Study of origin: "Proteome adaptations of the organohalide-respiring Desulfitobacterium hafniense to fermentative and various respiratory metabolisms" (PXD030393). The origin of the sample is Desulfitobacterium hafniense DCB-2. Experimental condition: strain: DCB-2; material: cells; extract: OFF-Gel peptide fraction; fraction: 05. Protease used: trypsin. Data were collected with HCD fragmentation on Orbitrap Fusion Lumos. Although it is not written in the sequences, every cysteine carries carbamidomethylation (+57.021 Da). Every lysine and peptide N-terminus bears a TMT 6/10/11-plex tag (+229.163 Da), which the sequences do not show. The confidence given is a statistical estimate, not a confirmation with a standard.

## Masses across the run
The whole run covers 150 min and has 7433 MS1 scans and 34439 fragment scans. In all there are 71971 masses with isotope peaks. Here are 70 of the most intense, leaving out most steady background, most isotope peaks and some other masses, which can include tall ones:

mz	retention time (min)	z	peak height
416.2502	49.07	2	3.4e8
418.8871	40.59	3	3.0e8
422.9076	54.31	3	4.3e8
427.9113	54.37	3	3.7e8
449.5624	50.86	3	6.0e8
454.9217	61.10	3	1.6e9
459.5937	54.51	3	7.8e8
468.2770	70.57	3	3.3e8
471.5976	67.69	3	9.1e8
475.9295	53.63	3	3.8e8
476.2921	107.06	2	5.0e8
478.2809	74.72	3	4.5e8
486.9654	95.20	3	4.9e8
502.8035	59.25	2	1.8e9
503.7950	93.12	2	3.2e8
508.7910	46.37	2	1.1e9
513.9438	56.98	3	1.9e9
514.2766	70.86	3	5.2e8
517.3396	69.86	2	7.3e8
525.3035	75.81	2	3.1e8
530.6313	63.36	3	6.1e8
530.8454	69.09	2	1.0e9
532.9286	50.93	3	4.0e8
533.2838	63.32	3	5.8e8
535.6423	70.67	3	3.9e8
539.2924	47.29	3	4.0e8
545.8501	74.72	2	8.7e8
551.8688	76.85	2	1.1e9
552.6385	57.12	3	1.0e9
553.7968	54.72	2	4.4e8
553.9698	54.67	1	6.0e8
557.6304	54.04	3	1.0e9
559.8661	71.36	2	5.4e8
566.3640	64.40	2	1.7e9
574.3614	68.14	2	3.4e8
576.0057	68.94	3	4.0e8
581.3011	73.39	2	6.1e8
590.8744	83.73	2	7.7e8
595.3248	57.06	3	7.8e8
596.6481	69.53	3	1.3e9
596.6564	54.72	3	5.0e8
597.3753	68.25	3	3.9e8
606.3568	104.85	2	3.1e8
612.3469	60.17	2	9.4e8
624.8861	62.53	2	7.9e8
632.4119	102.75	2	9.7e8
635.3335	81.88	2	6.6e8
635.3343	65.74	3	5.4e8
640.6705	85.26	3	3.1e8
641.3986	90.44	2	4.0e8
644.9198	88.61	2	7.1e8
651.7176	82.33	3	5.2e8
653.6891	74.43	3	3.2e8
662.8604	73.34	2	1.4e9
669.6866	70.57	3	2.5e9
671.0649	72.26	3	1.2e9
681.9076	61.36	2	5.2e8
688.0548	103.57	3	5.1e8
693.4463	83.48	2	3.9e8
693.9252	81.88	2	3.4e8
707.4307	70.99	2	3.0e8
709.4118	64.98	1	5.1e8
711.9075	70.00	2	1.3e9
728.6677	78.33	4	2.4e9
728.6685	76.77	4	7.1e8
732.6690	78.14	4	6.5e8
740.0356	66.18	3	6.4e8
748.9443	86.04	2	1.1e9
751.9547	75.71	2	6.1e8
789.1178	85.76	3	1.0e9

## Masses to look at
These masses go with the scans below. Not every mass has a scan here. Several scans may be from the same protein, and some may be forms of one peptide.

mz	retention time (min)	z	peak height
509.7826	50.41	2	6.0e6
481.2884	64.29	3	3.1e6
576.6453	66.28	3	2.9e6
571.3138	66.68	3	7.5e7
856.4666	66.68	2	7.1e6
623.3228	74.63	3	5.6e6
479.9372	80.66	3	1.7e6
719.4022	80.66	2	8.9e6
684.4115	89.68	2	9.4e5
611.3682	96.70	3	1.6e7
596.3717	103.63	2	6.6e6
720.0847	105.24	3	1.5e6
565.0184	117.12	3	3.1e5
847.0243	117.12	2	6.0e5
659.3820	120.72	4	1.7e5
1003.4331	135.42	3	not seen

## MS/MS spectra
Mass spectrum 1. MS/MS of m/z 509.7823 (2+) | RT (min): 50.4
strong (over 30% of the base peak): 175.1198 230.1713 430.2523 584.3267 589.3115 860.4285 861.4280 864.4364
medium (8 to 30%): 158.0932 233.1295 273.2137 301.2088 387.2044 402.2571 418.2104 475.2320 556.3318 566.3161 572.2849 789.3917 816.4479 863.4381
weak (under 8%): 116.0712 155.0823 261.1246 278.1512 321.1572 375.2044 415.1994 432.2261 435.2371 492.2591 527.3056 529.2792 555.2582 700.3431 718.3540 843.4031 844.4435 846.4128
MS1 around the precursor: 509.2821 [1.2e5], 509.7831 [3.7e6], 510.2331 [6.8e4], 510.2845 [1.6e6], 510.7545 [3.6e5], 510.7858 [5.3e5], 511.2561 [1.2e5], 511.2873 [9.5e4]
Interpreted peaks:
m/z 175.1198: y1 +R
m/z 435.2371: y3 +PY
m/z 492.2591: y4 +G
m/z 589.3115: y5 +P
m/z 718.3540: y6 +E
m/z 301.2088: b1 +A
m/z 430.2523: b2 +E
m/z 527.3056: b3 +P
m/z 584.3267: b4 +G
m/z 844.4435: b6 +PY
m/z 158.0932: y1-NH3
m/z 321.1572: y2-NH3
m/z 418.2104: y3-NH3
m/z 475.2320: y4-NH3
m/z 572.2849: y5-NH3
m/z 700.3431: y6-H2O
m/z 566.3161: b4-H2O
m/z 273.2137: a1
m/z 402.2571: a2
m/z 556.3318: a4
m/z 816.4479: a6
m/z 155.0823: internal PG
m/z 233.1295: internal PY-CO
m/z 261.1246: internal PY
m/z 415.1994: internal PGPY
m/z 230.1713: tag ion
Putative peptide: AEPGPYR
Reliability: very high, 99%
Alternatives: nothing close

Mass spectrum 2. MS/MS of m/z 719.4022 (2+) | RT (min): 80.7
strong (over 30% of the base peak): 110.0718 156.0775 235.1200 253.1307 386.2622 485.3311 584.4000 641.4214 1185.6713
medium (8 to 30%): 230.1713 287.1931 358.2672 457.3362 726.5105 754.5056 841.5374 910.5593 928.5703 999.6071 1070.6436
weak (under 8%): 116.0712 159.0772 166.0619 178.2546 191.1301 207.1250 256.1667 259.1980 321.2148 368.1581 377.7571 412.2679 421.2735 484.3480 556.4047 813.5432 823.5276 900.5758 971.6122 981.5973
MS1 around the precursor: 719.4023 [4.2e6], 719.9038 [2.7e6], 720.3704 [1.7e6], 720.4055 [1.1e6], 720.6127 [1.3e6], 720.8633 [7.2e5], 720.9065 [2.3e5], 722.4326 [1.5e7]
Interpreted peaks:
m/z 156.0775: y1 +H
m/z 253.1307: y2 +P
m/z 368.1581: y3 +D
m/z 287.1931: b1 +G
m/z 386.2622: b2 +V
m/z 485.3311: b3 +V
m/z 584.4000: b4 +V
m/z 641.4214: b5 +G
m/z 754.5056: b6 +L
m/z 841.5374: b7 +S
m/z 928.5703: b8 +S
m/z 999.6071: b9 +A
m/z 1070.6436: b10 +A
m/z 1185.6713: b11 +D
m/z 235.1200: y2-H2O
m/z 823.5276: b7-H2O
m/z 910.5593: b8-H2O
m/z 981.5973: b9-H2O
m/z 259.1980: a1
m/z 358.2672: a2
m/z 457.3362: a3
m/z 556.4047: a4
m/z 726.5105: a6
m/z 813.5432: a7
m/z 900.5758: a8
m/z 971.6122: a9
m/z 159.0772: internal SA
m/z 256.1667: internal VVG
m/z 110.0718: immonium H
m/z 230.1713: tag ion
Putative peptide: GVVVGLSSAADPH
Reliability: very high, 99%
Alternatives: nothing close

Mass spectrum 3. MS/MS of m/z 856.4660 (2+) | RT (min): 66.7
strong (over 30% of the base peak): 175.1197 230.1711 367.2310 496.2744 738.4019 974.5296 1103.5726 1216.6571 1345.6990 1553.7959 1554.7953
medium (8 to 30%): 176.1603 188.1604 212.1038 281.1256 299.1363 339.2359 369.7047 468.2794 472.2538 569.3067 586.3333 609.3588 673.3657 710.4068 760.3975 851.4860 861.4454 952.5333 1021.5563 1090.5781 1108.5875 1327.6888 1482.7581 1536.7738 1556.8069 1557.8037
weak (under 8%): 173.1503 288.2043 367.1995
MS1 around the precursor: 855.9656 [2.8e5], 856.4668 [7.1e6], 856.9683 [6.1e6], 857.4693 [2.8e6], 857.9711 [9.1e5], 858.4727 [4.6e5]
Interpreted peaks:
m/z 175.1197: y1 +R
m/z 288.2043: y2 +L
m/z 586.3333: y5 +PNS
m/z 673.3657: y6 +S
m/z 760.3975: y7 +S
m/z 861.4454: y8 +T
m/z 974.5296: y9 +I
m/z 1103.5726: y10 +E
m/z 1216.6571: y11 +I
m/z 1345.6990: y12 +E
m/z 367.2310: b1 +H
m/z 496.2744: b2 +E
m/z 609.3588: b3 +I
m/z 738.4019: b4 +E
m/z 851.4860: b5 +I
m/z 952.5333: b6 +T
m/z 472.2538: y4-NH3
m/z 569.3067: y5-NH3
m/z 1327.6888: y12-H2O
m/z 1021.5563: b7-H2O
m/z 1108.5875: b8-H2O
m/z 339.2359: a1
m/z 468.2794: a2
m/z 710.4068: a4
m/z 212.1038: internal PN
m/z 281.1256: internal SPN-H2O
m/z 299.1363: internal SPN
m/z 230.1711: tag ion
Putative peptide: HEIEITSSPNSLR
Reliability: very high, 99%
Alternatives: nothing close

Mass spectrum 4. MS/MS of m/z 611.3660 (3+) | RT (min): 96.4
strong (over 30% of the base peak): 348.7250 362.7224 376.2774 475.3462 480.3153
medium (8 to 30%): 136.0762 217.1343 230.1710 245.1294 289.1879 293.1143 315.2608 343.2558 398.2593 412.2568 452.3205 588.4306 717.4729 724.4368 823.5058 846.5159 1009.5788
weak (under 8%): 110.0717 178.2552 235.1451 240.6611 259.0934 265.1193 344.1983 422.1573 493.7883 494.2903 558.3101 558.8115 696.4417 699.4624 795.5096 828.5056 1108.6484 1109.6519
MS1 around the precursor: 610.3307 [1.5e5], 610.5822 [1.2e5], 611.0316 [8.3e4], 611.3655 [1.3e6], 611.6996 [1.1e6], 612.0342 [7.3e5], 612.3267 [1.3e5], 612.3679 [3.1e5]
Interpreted peaks:
m/z 376.2774: y1 +K
m/z 475.3462: y2 +V
m/z 588.4306: y3 +L
m/z 717.4729: y4 +E
m/z 846.5159: y5 +E
m/z 1009.5788: y6 +Y
m/z 1108.6484: y7 +V
m/z 343.2558: b1 +I
m/z 480.3153: b2 +H
m/z 240.6611: b2++
m/z 289.1879: b3++ +P
m/z 724.4368: b4 +F
m/z 362.7224: b4++
m/z 823.5058: b5 +V
m/z 412.2568: b5++
m/z 493.7883: b6++ +Y
m/z 558.3101: b7++ +E
m/z 699.4624: y4-H2O
m/z 828.5056: y5-H2O
m/z 315.2608: a1
m/z 452.3205: a2
m/z 696.4417: a4
m/z 795.5096: a5
m/z 217.1343: internal PF-CO
m/z 245.1294: internal PF
m/z 259.0934: internal EE
m/z 265.1193: internal YE-CO
m/z 293.1143: internal YE
m/z 344.1983: internal PFV
m/z 422.1573: internal YEE
m/z 110.0717: immonium H
m/z 136.0762: immonium Y
m/z 230.1710: tag ion
m/z 494.2903: b6++ 13C
m/z 1109.6519: y7 13C
Putative peptide: IHPFVYEELVK
Reliability: very high, 99%
Alternatives: nothing close

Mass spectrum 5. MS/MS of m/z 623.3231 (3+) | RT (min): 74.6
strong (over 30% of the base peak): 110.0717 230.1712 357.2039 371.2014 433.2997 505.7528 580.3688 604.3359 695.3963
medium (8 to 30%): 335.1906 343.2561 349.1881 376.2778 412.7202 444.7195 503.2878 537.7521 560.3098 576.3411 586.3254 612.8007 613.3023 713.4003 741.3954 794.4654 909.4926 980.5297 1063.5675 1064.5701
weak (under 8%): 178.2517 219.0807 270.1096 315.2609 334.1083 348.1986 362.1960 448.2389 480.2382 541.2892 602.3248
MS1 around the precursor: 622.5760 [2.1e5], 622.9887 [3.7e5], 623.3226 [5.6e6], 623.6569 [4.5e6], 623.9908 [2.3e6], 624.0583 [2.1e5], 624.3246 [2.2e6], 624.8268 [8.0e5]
Interpreted peaks:
m/z 376.2778: y1 +K
m/z 433.2997: y2 +G
m/z 580.3688: y3 +F
m/z 695.3963: y4 +D
m/z 348.1986: y4++
m/z 794.4654: y5 +V
m/z 909.4926: y6 +D
m/z 980.5297: y7 +A
m/z 343.2561: b1 +I
m/z 503.2878: b2 +C
m/z 604.3359: b3 +T
m/z 741.3954: b4 +H
m/z 371.2014: b4++
m/z 444.7195: b5++ +M[+15.9949]
m/z 480.2382: b6++ +A
m/z 537.7521: b7++ +D
m/z 1063.5675: y8-CH4SO
m/z 586.3254: b3-H2O
m/z 362.1960: b4-H2O++
m/z 315.2609: a1
m/z 576.3411: a3
m/z 713.4003: a4
m/z 219.0807: internal M[+15.9949]A
m/z 334.1083: internal M[+15.9949]AD
m/z 110.0717: immonium H
m/z 230.1712: tag ion
m/z 1064.5701: y8-CH4SO 13C
Putative peptide: ICTHM[+15.9949]ADVDFGK
Reliability: very high, 99%
Alternatives: nothing close

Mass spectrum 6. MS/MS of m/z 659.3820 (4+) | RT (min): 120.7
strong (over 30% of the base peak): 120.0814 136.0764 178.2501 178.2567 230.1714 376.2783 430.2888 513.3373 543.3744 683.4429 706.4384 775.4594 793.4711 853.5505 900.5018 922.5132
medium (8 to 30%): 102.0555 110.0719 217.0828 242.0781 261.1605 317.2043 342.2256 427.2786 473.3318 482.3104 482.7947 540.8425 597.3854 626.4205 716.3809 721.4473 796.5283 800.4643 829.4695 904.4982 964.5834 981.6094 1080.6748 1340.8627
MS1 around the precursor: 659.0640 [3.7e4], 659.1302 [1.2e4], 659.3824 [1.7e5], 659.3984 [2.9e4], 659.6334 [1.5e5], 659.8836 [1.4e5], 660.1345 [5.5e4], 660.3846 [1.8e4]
Interpreted peaks:
m/z 376.2783: y1 +K
m/z 513.3373: y2 +H
m/z 626.4205: y3 +L
m/z 683.4429: y4 +G
m/z 342.2256: y4++
m/z 796.5283: y5 +L
m/z 853.5505: y6 +G
m/z 427.2786: y6++
m/z 981.6094: y7 +Q
m/z 1080.6748: y8 +V
m/z 540.8425: y8++
m/z 597.3854: y9++ +L
m/z 800.4643: y13++
m/z 317.2043: b1 +S
m/z 430.2888: b2 +I
m/z 543.3744: b3 +L
m/z 706.4384: b4 +Y
m/z 793.4711: b5 +S
m/z 922.5132: b6 +E
m/z 964.5834: y7-NH3
m/z 482.7947: y7-NH3++
m/z 775.4594: b5-H2O
m/z 904.4982: b6-H2O
m/z 217.0828: internal SE
m/z 261.1605: internal FL
m/z 102.0555: immonium E
m/z 110.0719: immonium H
m/z 120.0814: immonium F
m/z 136.0764: immonium Y
m/z 230.1714: tag ion
Putative peptide: SILYSELGSDFLVQGLGLHK
Reliability: very high, 99%
Alternatives: nothing close

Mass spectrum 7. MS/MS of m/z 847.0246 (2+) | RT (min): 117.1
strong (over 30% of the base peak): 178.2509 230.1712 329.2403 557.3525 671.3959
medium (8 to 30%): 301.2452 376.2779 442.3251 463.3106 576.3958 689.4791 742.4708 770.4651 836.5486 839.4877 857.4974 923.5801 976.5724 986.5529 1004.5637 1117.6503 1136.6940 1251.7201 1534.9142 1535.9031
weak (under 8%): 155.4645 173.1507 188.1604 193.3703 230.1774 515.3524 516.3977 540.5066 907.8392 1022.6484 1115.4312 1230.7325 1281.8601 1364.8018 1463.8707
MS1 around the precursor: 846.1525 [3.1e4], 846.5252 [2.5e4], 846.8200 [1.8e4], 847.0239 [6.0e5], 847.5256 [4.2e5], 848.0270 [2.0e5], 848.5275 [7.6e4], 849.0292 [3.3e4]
Interpreted peaks:
m/z 376.2779: y1 +K
m/z 463.3106: y2 +S
m/z 576.3958: y3 +L
m/z 689.4791: y4 +I
m/z 836.5486: y5 +F
m/z 923.5801: y6 +S
m/z 1022.6484: y7 +V
m/z 1136.6940: y8 +N
m/z 1251.7201: y9 +D
m/z 1364.8018: y10 +L
m/z 329.2403: b1 +V
m/z 442.3251: b2 +L
m/z 557.3525: b3 +D
m/z 671.3959: b4 +N
m/z 770.4651: b5 +V
m/z 857.4974: b6 +S
m/z 1004.5637: b7 +F
m/z 1117.6503: b8 +I
m/z 1230.7325: b9 +L
m/z 839.4877: b6-H2O
m/z 986.5529: b7-H2O
m/z 301.2452: a1
m/z 742.4708: a5
m/z 976.5724: a7
m/z 230.1712: tag ion
Putative peptide: VLDNVSFILSK
Reliability: very high, 99%
Alternatives: nothing close

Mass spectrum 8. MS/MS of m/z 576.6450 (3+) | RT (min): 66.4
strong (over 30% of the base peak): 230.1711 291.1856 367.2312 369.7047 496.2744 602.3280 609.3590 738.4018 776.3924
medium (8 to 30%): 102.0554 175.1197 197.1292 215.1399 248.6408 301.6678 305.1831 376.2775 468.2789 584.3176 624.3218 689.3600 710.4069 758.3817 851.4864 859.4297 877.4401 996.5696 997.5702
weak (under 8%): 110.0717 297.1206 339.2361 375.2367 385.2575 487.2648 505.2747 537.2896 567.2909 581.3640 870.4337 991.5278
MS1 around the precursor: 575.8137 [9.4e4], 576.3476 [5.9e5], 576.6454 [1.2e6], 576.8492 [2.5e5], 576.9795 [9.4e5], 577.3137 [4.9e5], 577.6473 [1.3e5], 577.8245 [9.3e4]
Interpreted peaks:
m/z 175.1197: y1 +R
m/z 375.2367: y3 +SL
m/z 602.3280: y5 +P[+15.9949]N
m/z 301.6678: y5++
m/z 689.3600: y6 +S
m/z 776.3924: y7 +S
m/z 877.4401: y8 +T
m/z 367.2312: b1 +H
m/z 496.2744: b2 +E
m/z 248.6408: b2++
m/z 609.3590: b3 +I
m/z 305.1831: b3++
m/z 738.4018: b4 +E
m/z 369.7047: b4++
m/z 851.4864: b5 +I
m/z 584.3176: y5-H2O
m/z 758.3817: y7-H2O
m/z 859.4297: y8-H2O
m/z 339.2361: a1
m/z 468.2789: a2
m/z 581.3640: a3
m/z 710.4069: a4
m/z 197.1292: internal IT-H2O
m/z 215.1399: internal IT
m/z 102.0554: immonium E
m/z 110.0717: immonium H
m/z 230.1711: tag ion
Putative peptide: HEIEITSSP[+15.9949]NSLR
Reliability: low, 50%
Alternatives: nothing close

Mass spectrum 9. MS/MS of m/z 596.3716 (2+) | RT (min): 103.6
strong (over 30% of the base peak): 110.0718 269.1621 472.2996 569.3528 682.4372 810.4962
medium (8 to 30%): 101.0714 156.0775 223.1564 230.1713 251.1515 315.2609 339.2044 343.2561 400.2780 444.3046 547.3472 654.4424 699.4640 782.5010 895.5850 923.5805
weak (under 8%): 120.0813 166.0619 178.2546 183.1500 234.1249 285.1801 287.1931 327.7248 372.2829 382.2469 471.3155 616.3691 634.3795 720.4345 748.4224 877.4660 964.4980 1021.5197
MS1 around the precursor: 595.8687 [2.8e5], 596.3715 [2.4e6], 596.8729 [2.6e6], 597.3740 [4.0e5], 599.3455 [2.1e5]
Interpreted peaks:
m/z 269.1621: y2 +HL
m/z 382.2469: y3 +I
m/z 343.2561: b1 +I
m/z 472.2996: b2 +E
m/z 569.3528: b3 +P
m/z 682.4372: b4 +I
m/z 810.4962: b5 +Q
m/z 923.5805: b6 +I
m/z 251.1515: y2-H2O
m/z 315.2609: a1
m/z 444.3046: a2
m/z 654.4424: a4
m/z 782.5010: a5
m/z 895.5850: a6
m/z 339.2044: internal PIQ
m/z 101.0714: immonium Q
m/z 110.0718: immonium H
m/z 230.1713: tag ion
Putative peptide: IEPIQIHL
Reliability: low, 50%
Alternatives: IEPLQIHL, low, 50%

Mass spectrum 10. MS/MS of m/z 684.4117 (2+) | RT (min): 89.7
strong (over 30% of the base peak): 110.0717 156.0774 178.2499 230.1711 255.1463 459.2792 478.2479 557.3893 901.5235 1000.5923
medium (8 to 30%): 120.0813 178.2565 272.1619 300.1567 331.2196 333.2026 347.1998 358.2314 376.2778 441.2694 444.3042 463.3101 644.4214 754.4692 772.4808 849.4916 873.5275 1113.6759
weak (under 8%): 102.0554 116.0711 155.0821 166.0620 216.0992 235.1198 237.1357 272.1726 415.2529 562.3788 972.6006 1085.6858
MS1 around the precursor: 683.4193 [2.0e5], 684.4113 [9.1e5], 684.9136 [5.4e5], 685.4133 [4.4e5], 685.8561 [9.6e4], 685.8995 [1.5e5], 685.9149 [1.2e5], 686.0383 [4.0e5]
Interpreted peaks:
m/z 156.0774: y1 +H
m/z 255.1463: y2 +V
m/z 331.2196: b1 +T
m/z 444.3042: b2 +L
m/z 557.3893: b3 +L
m/z 644.4214: b4 +S
m/z 772.4808: b5 +Q
m/z 901.5235: b6 +E
m/z 1000.5923: b7 +V
m/z 1113.6759: b8 +I
m/z 237.1357: y2-H2O
m/z 754.4692: b5-H2O
m/z 873.5275: a6
m/z 972.6006: a7
m/z 1085.6858: a8
m/z 216.0992: internal SQ
m/z 441.2694: internal EVIV
m/z 102.0554: immonium E
m/z 110.0717: immonium H
m/z 230.1711: tag ion
Putative peptide: TLLSQEVIVH
Reliability: very high, 99%
Alternatives: nothing close

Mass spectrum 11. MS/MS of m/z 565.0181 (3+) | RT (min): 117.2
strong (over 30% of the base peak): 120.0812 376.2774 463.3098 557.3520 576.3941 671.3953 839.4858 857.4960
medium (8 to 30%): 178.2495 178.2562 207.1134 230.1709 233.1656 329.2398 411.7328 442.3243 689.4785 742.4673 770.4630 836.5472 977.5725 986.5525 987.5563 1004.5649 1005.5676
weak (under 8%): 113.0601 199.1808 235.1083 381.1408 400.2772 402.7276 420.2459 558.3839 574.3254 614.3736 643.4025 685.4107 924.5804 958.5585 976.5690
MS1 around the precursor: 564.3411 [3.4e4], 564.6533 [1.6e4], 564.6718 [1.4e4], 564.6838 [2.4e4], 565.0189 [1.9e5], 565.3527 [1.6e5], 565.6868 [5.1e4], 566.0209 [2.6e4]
The same neutral mass as scan 7, at another charge and at about the same time. Shared peaks include scan 7's b5, b6, b7, y1, y2, y3, y4 and y5.
Interpreted peaks:
m/z 376.2774: y1 +K
m/z 463.3098: y2 +S
m/z 576.3941: y3 +L
m/z 689.4785: y4 +I
m/z 836.5472: y5 +F
m/z 329.2398: b1 +V
m/z 442.3243: b2 +L
m/z 557.3520: b3 +D
m/z 671.3953: b4 +N
m/z 770.4630: b5 +V
m/z 857.4960: b6 +S
m/z 1004.5649: b7 +F
m/z 558.3839: y3-H2O
m/z 839.4858: b6-H2O
m/z 986.5525: b7-H2O
m/z 643.4025: a4
m/z 742.4673: a5
m/z 976.5690: a7
m/z 207.1134: internal SF-CO
m/z 235.1083: internal SF
m/z 120.0812: immonium F
m/z 230.1709: tag ion
m/z 977.5725: a7 13C
m/z 987.5563: b7-H2O 13C
m/z 1005.5676: b7 13C
Putative peptide: VLDNVSFILSK
Reliability: very high, 99%
Alternatives: nothing close

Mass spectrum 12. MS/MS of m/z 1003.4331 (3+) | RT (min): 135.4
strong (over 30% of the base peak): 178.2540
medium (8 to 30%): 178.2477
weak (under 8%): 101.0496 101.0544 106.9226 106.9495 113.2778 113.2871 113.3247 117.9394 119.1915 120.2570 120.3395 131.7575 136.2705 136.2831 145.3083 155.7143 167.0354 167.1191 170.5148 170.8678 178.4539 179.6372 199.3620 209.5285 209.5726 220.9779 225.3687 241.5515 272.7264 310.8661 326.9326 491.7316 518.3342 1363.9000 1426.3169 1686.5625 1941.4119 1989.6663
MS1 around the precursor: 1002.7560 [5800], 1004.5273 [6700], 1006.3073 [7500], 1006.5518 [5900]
Interpreted peaks: none
Putative peptide: no reliable match

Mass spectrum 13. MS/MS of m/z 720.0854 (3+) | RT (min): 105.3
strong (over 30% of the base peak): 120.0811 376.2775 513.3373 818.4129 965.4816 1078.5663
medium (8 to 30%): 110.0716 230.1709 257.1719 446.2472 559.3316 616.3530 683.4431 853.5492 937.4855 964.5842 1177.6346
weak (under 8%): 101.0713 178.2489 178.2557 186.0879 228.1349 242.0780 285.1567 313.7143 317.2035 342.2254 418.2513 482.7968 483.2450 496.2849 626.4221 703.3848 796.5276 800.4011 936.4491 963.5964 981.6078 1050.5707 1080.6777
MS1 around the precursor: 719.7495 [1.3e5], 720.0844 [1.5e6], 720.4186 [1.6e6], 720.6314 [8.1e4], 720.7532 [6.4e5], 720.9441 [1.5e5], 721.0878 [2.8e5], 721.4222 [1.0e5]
Compared with scan 6, this peptide measures about 476.26 Da lighter. Recurring here: that scan's y2, y3, y4, y4++, y5, y6, y7 and y8. Moved by the same mass: that scan's b6 to 446.2472 (b2 here).
Interpreted peaks:
m/z 376.2775: y1 +K
m/z 513.3373: y2 +H
m/z 257.1719: y2++
m/z 626.4221: y3 +L
m/z 313.7143: y3++
m/z 683.4431: y4 +G
m/z 342.2254: y4++
m/z 796.5276: y5 +L
m/z 853.5492: y6 +G
m/z 981.6078: y7 +Q
m/z 1080.6777: y8 +V
m/z 317.2035: b1 +S
m/z 446.2472: b2 +E
m/z 559.3316: b3 +L
m/z 616.3530: b4 +G
m/z 703.3848: b5 +S
m/z 818.4129: b6 +D
m/z 965.4816: b7 +F
m/z 1078.5663: b8 +L
m/z 1177.6346: b9 +V
m/z 964.5842: y7-NH3
m/z 482.7968: y7-NH3++
m/z 800.4011: b6-H2O
m/z 418.2513: a2
m/z 937.4855: a7
m/z 1050.5707: a8
m/z 186.0879: internal QG
m/z 228.1349: internal VQ
m/z 285.1567: internal VQG
m/z 101.0713: immonium Q
m/z 110.0716: immonium H
m/z 120.0811: immonium F
m/z 230.1709: tag ion
Putative peptide: SELGSDFLVQGLGLHK
Reliability: very high, 99%
Alternatives: nothing close

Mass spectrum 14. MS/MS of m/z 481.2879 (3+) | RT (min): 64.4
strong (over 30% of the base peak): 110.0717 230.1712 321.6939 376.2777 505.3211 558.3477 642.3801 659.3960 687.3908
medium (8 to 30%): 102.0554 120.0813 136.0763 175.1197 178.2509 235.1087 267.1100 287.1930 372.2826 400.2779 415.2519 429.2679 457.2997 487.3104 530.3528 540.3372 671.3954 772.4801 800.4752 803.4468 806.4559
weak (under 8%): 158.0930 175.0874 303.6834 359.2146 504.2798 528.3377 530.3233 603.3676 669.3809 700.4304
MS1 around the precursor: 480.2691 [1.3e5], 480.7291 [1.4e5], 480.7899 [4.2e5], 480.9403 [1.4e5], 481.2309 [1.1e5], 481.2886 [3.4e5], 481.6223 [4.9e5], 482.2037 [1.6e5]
Interpreted peaks:
m/z 376.2777: y1 +K
m/z 505.3211: y2 +E
m/z 642.3801: y3 +H
m/z 321.6939: y3++
m/z 287.1930: b1 +G
m/z 400.2779: b2 +I
m/z 457.2997: b3 +G
m/z 558.3477: b4 +T
m/z 687.3908: b5 +E
m/z 800.4752: b6 +L
m/z 487.3104: y2-H2O
m/z 540.3372: b4-H2O
m/z 669.3809: b5-H2O
m/z 372.2826: a2
m/z 530.3528: a4
m/z 659.3960: a5
m/z 772.4801: a6
m/z 267.1100: internal HE
m/z 102.0554: immonium E
m/z 110.0717: immonium H
m/z 230.1712: tag ion
Putative peptide: GIGTELHEK
Reliability: very high, 99%
Alternatives: nothing close

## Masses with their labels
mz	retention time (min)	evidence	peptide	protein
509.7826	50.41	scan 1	AEPGPYR	Uncharacterized protein (B8FT36)
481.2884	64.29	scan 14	GIGTELHEK	ABC transporter related (B8FP85)
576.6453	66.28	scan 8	HEIEITSSP[+15.9949]NSLR (only a guess)	Uncharacterized protein (B8FT36), if the peptide is right
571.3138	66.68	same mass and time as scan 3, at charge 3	HEIEITSSPNSLR	Uncharacterized protein (B8FT36)
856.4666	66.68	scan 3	HEIEITSSPNSLR	Uncharacterized protein (B8FT36)
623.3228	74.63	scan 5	ICTHM[+15.9949]ADVDFGK	ABC transporter related (B8FP85)
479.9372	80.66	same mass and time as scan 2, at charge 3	GVVVGLSSAADPH	Uncharacterized protein (B8FT36)
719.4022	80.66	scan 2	GVVVGLSSAADPH	Uncharacterized protein (B8FT36)
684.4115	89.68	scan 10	TLLSQEVIVH	Peptidase M42 family protein (B8FX73)
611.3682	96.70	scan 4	IHPFVYEELVK	Peptidase M42 family protein (B8FX73)
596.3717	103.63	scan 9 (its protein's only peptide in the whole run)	IEPIQIHL (I or L uncertain)	Putative pyrophosphorylase ModD (B8FSQ1) (rests on one peptide)
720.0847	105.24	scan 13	SELGSDFLVQGLGLHK	Uncharacterized protein (B8FT36)
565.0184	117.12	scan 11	VLDNVSFILSK	ABC transporter related (B8FP85)
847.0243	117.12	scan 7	VLDNVSFILSK	ABC transporter related (B8FP85)
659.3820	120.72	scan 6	SILYSELGSDFLVQGLGLHK	Uncharacterized protein (B8FT36)
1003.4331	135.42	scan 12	unlabelled	-

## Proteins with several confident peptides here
- Scans 1, 2, 3, 6 and 13: 5 peptides of Uncharacterized protein (Dhaf_4042, B8FT36). These scans cover residues 3-22, 35-47, 60-66 and 93-105 of its 155 residues. Scan 8 may belong here too.
- Scans 4 and 10: 2 peptides of Peptidase M42 family protein (Dhaf_2768, B8FX73). These scans cover residues 99-108 and 263-273 of its 353 residues.
- Scans 5, 7, 11 and 14: 3 peptides of ABC transporter related (Dhaf_1560, B8FP85). These scans cover residues 167-175, 242-253 and 358-368 of its 554 residues.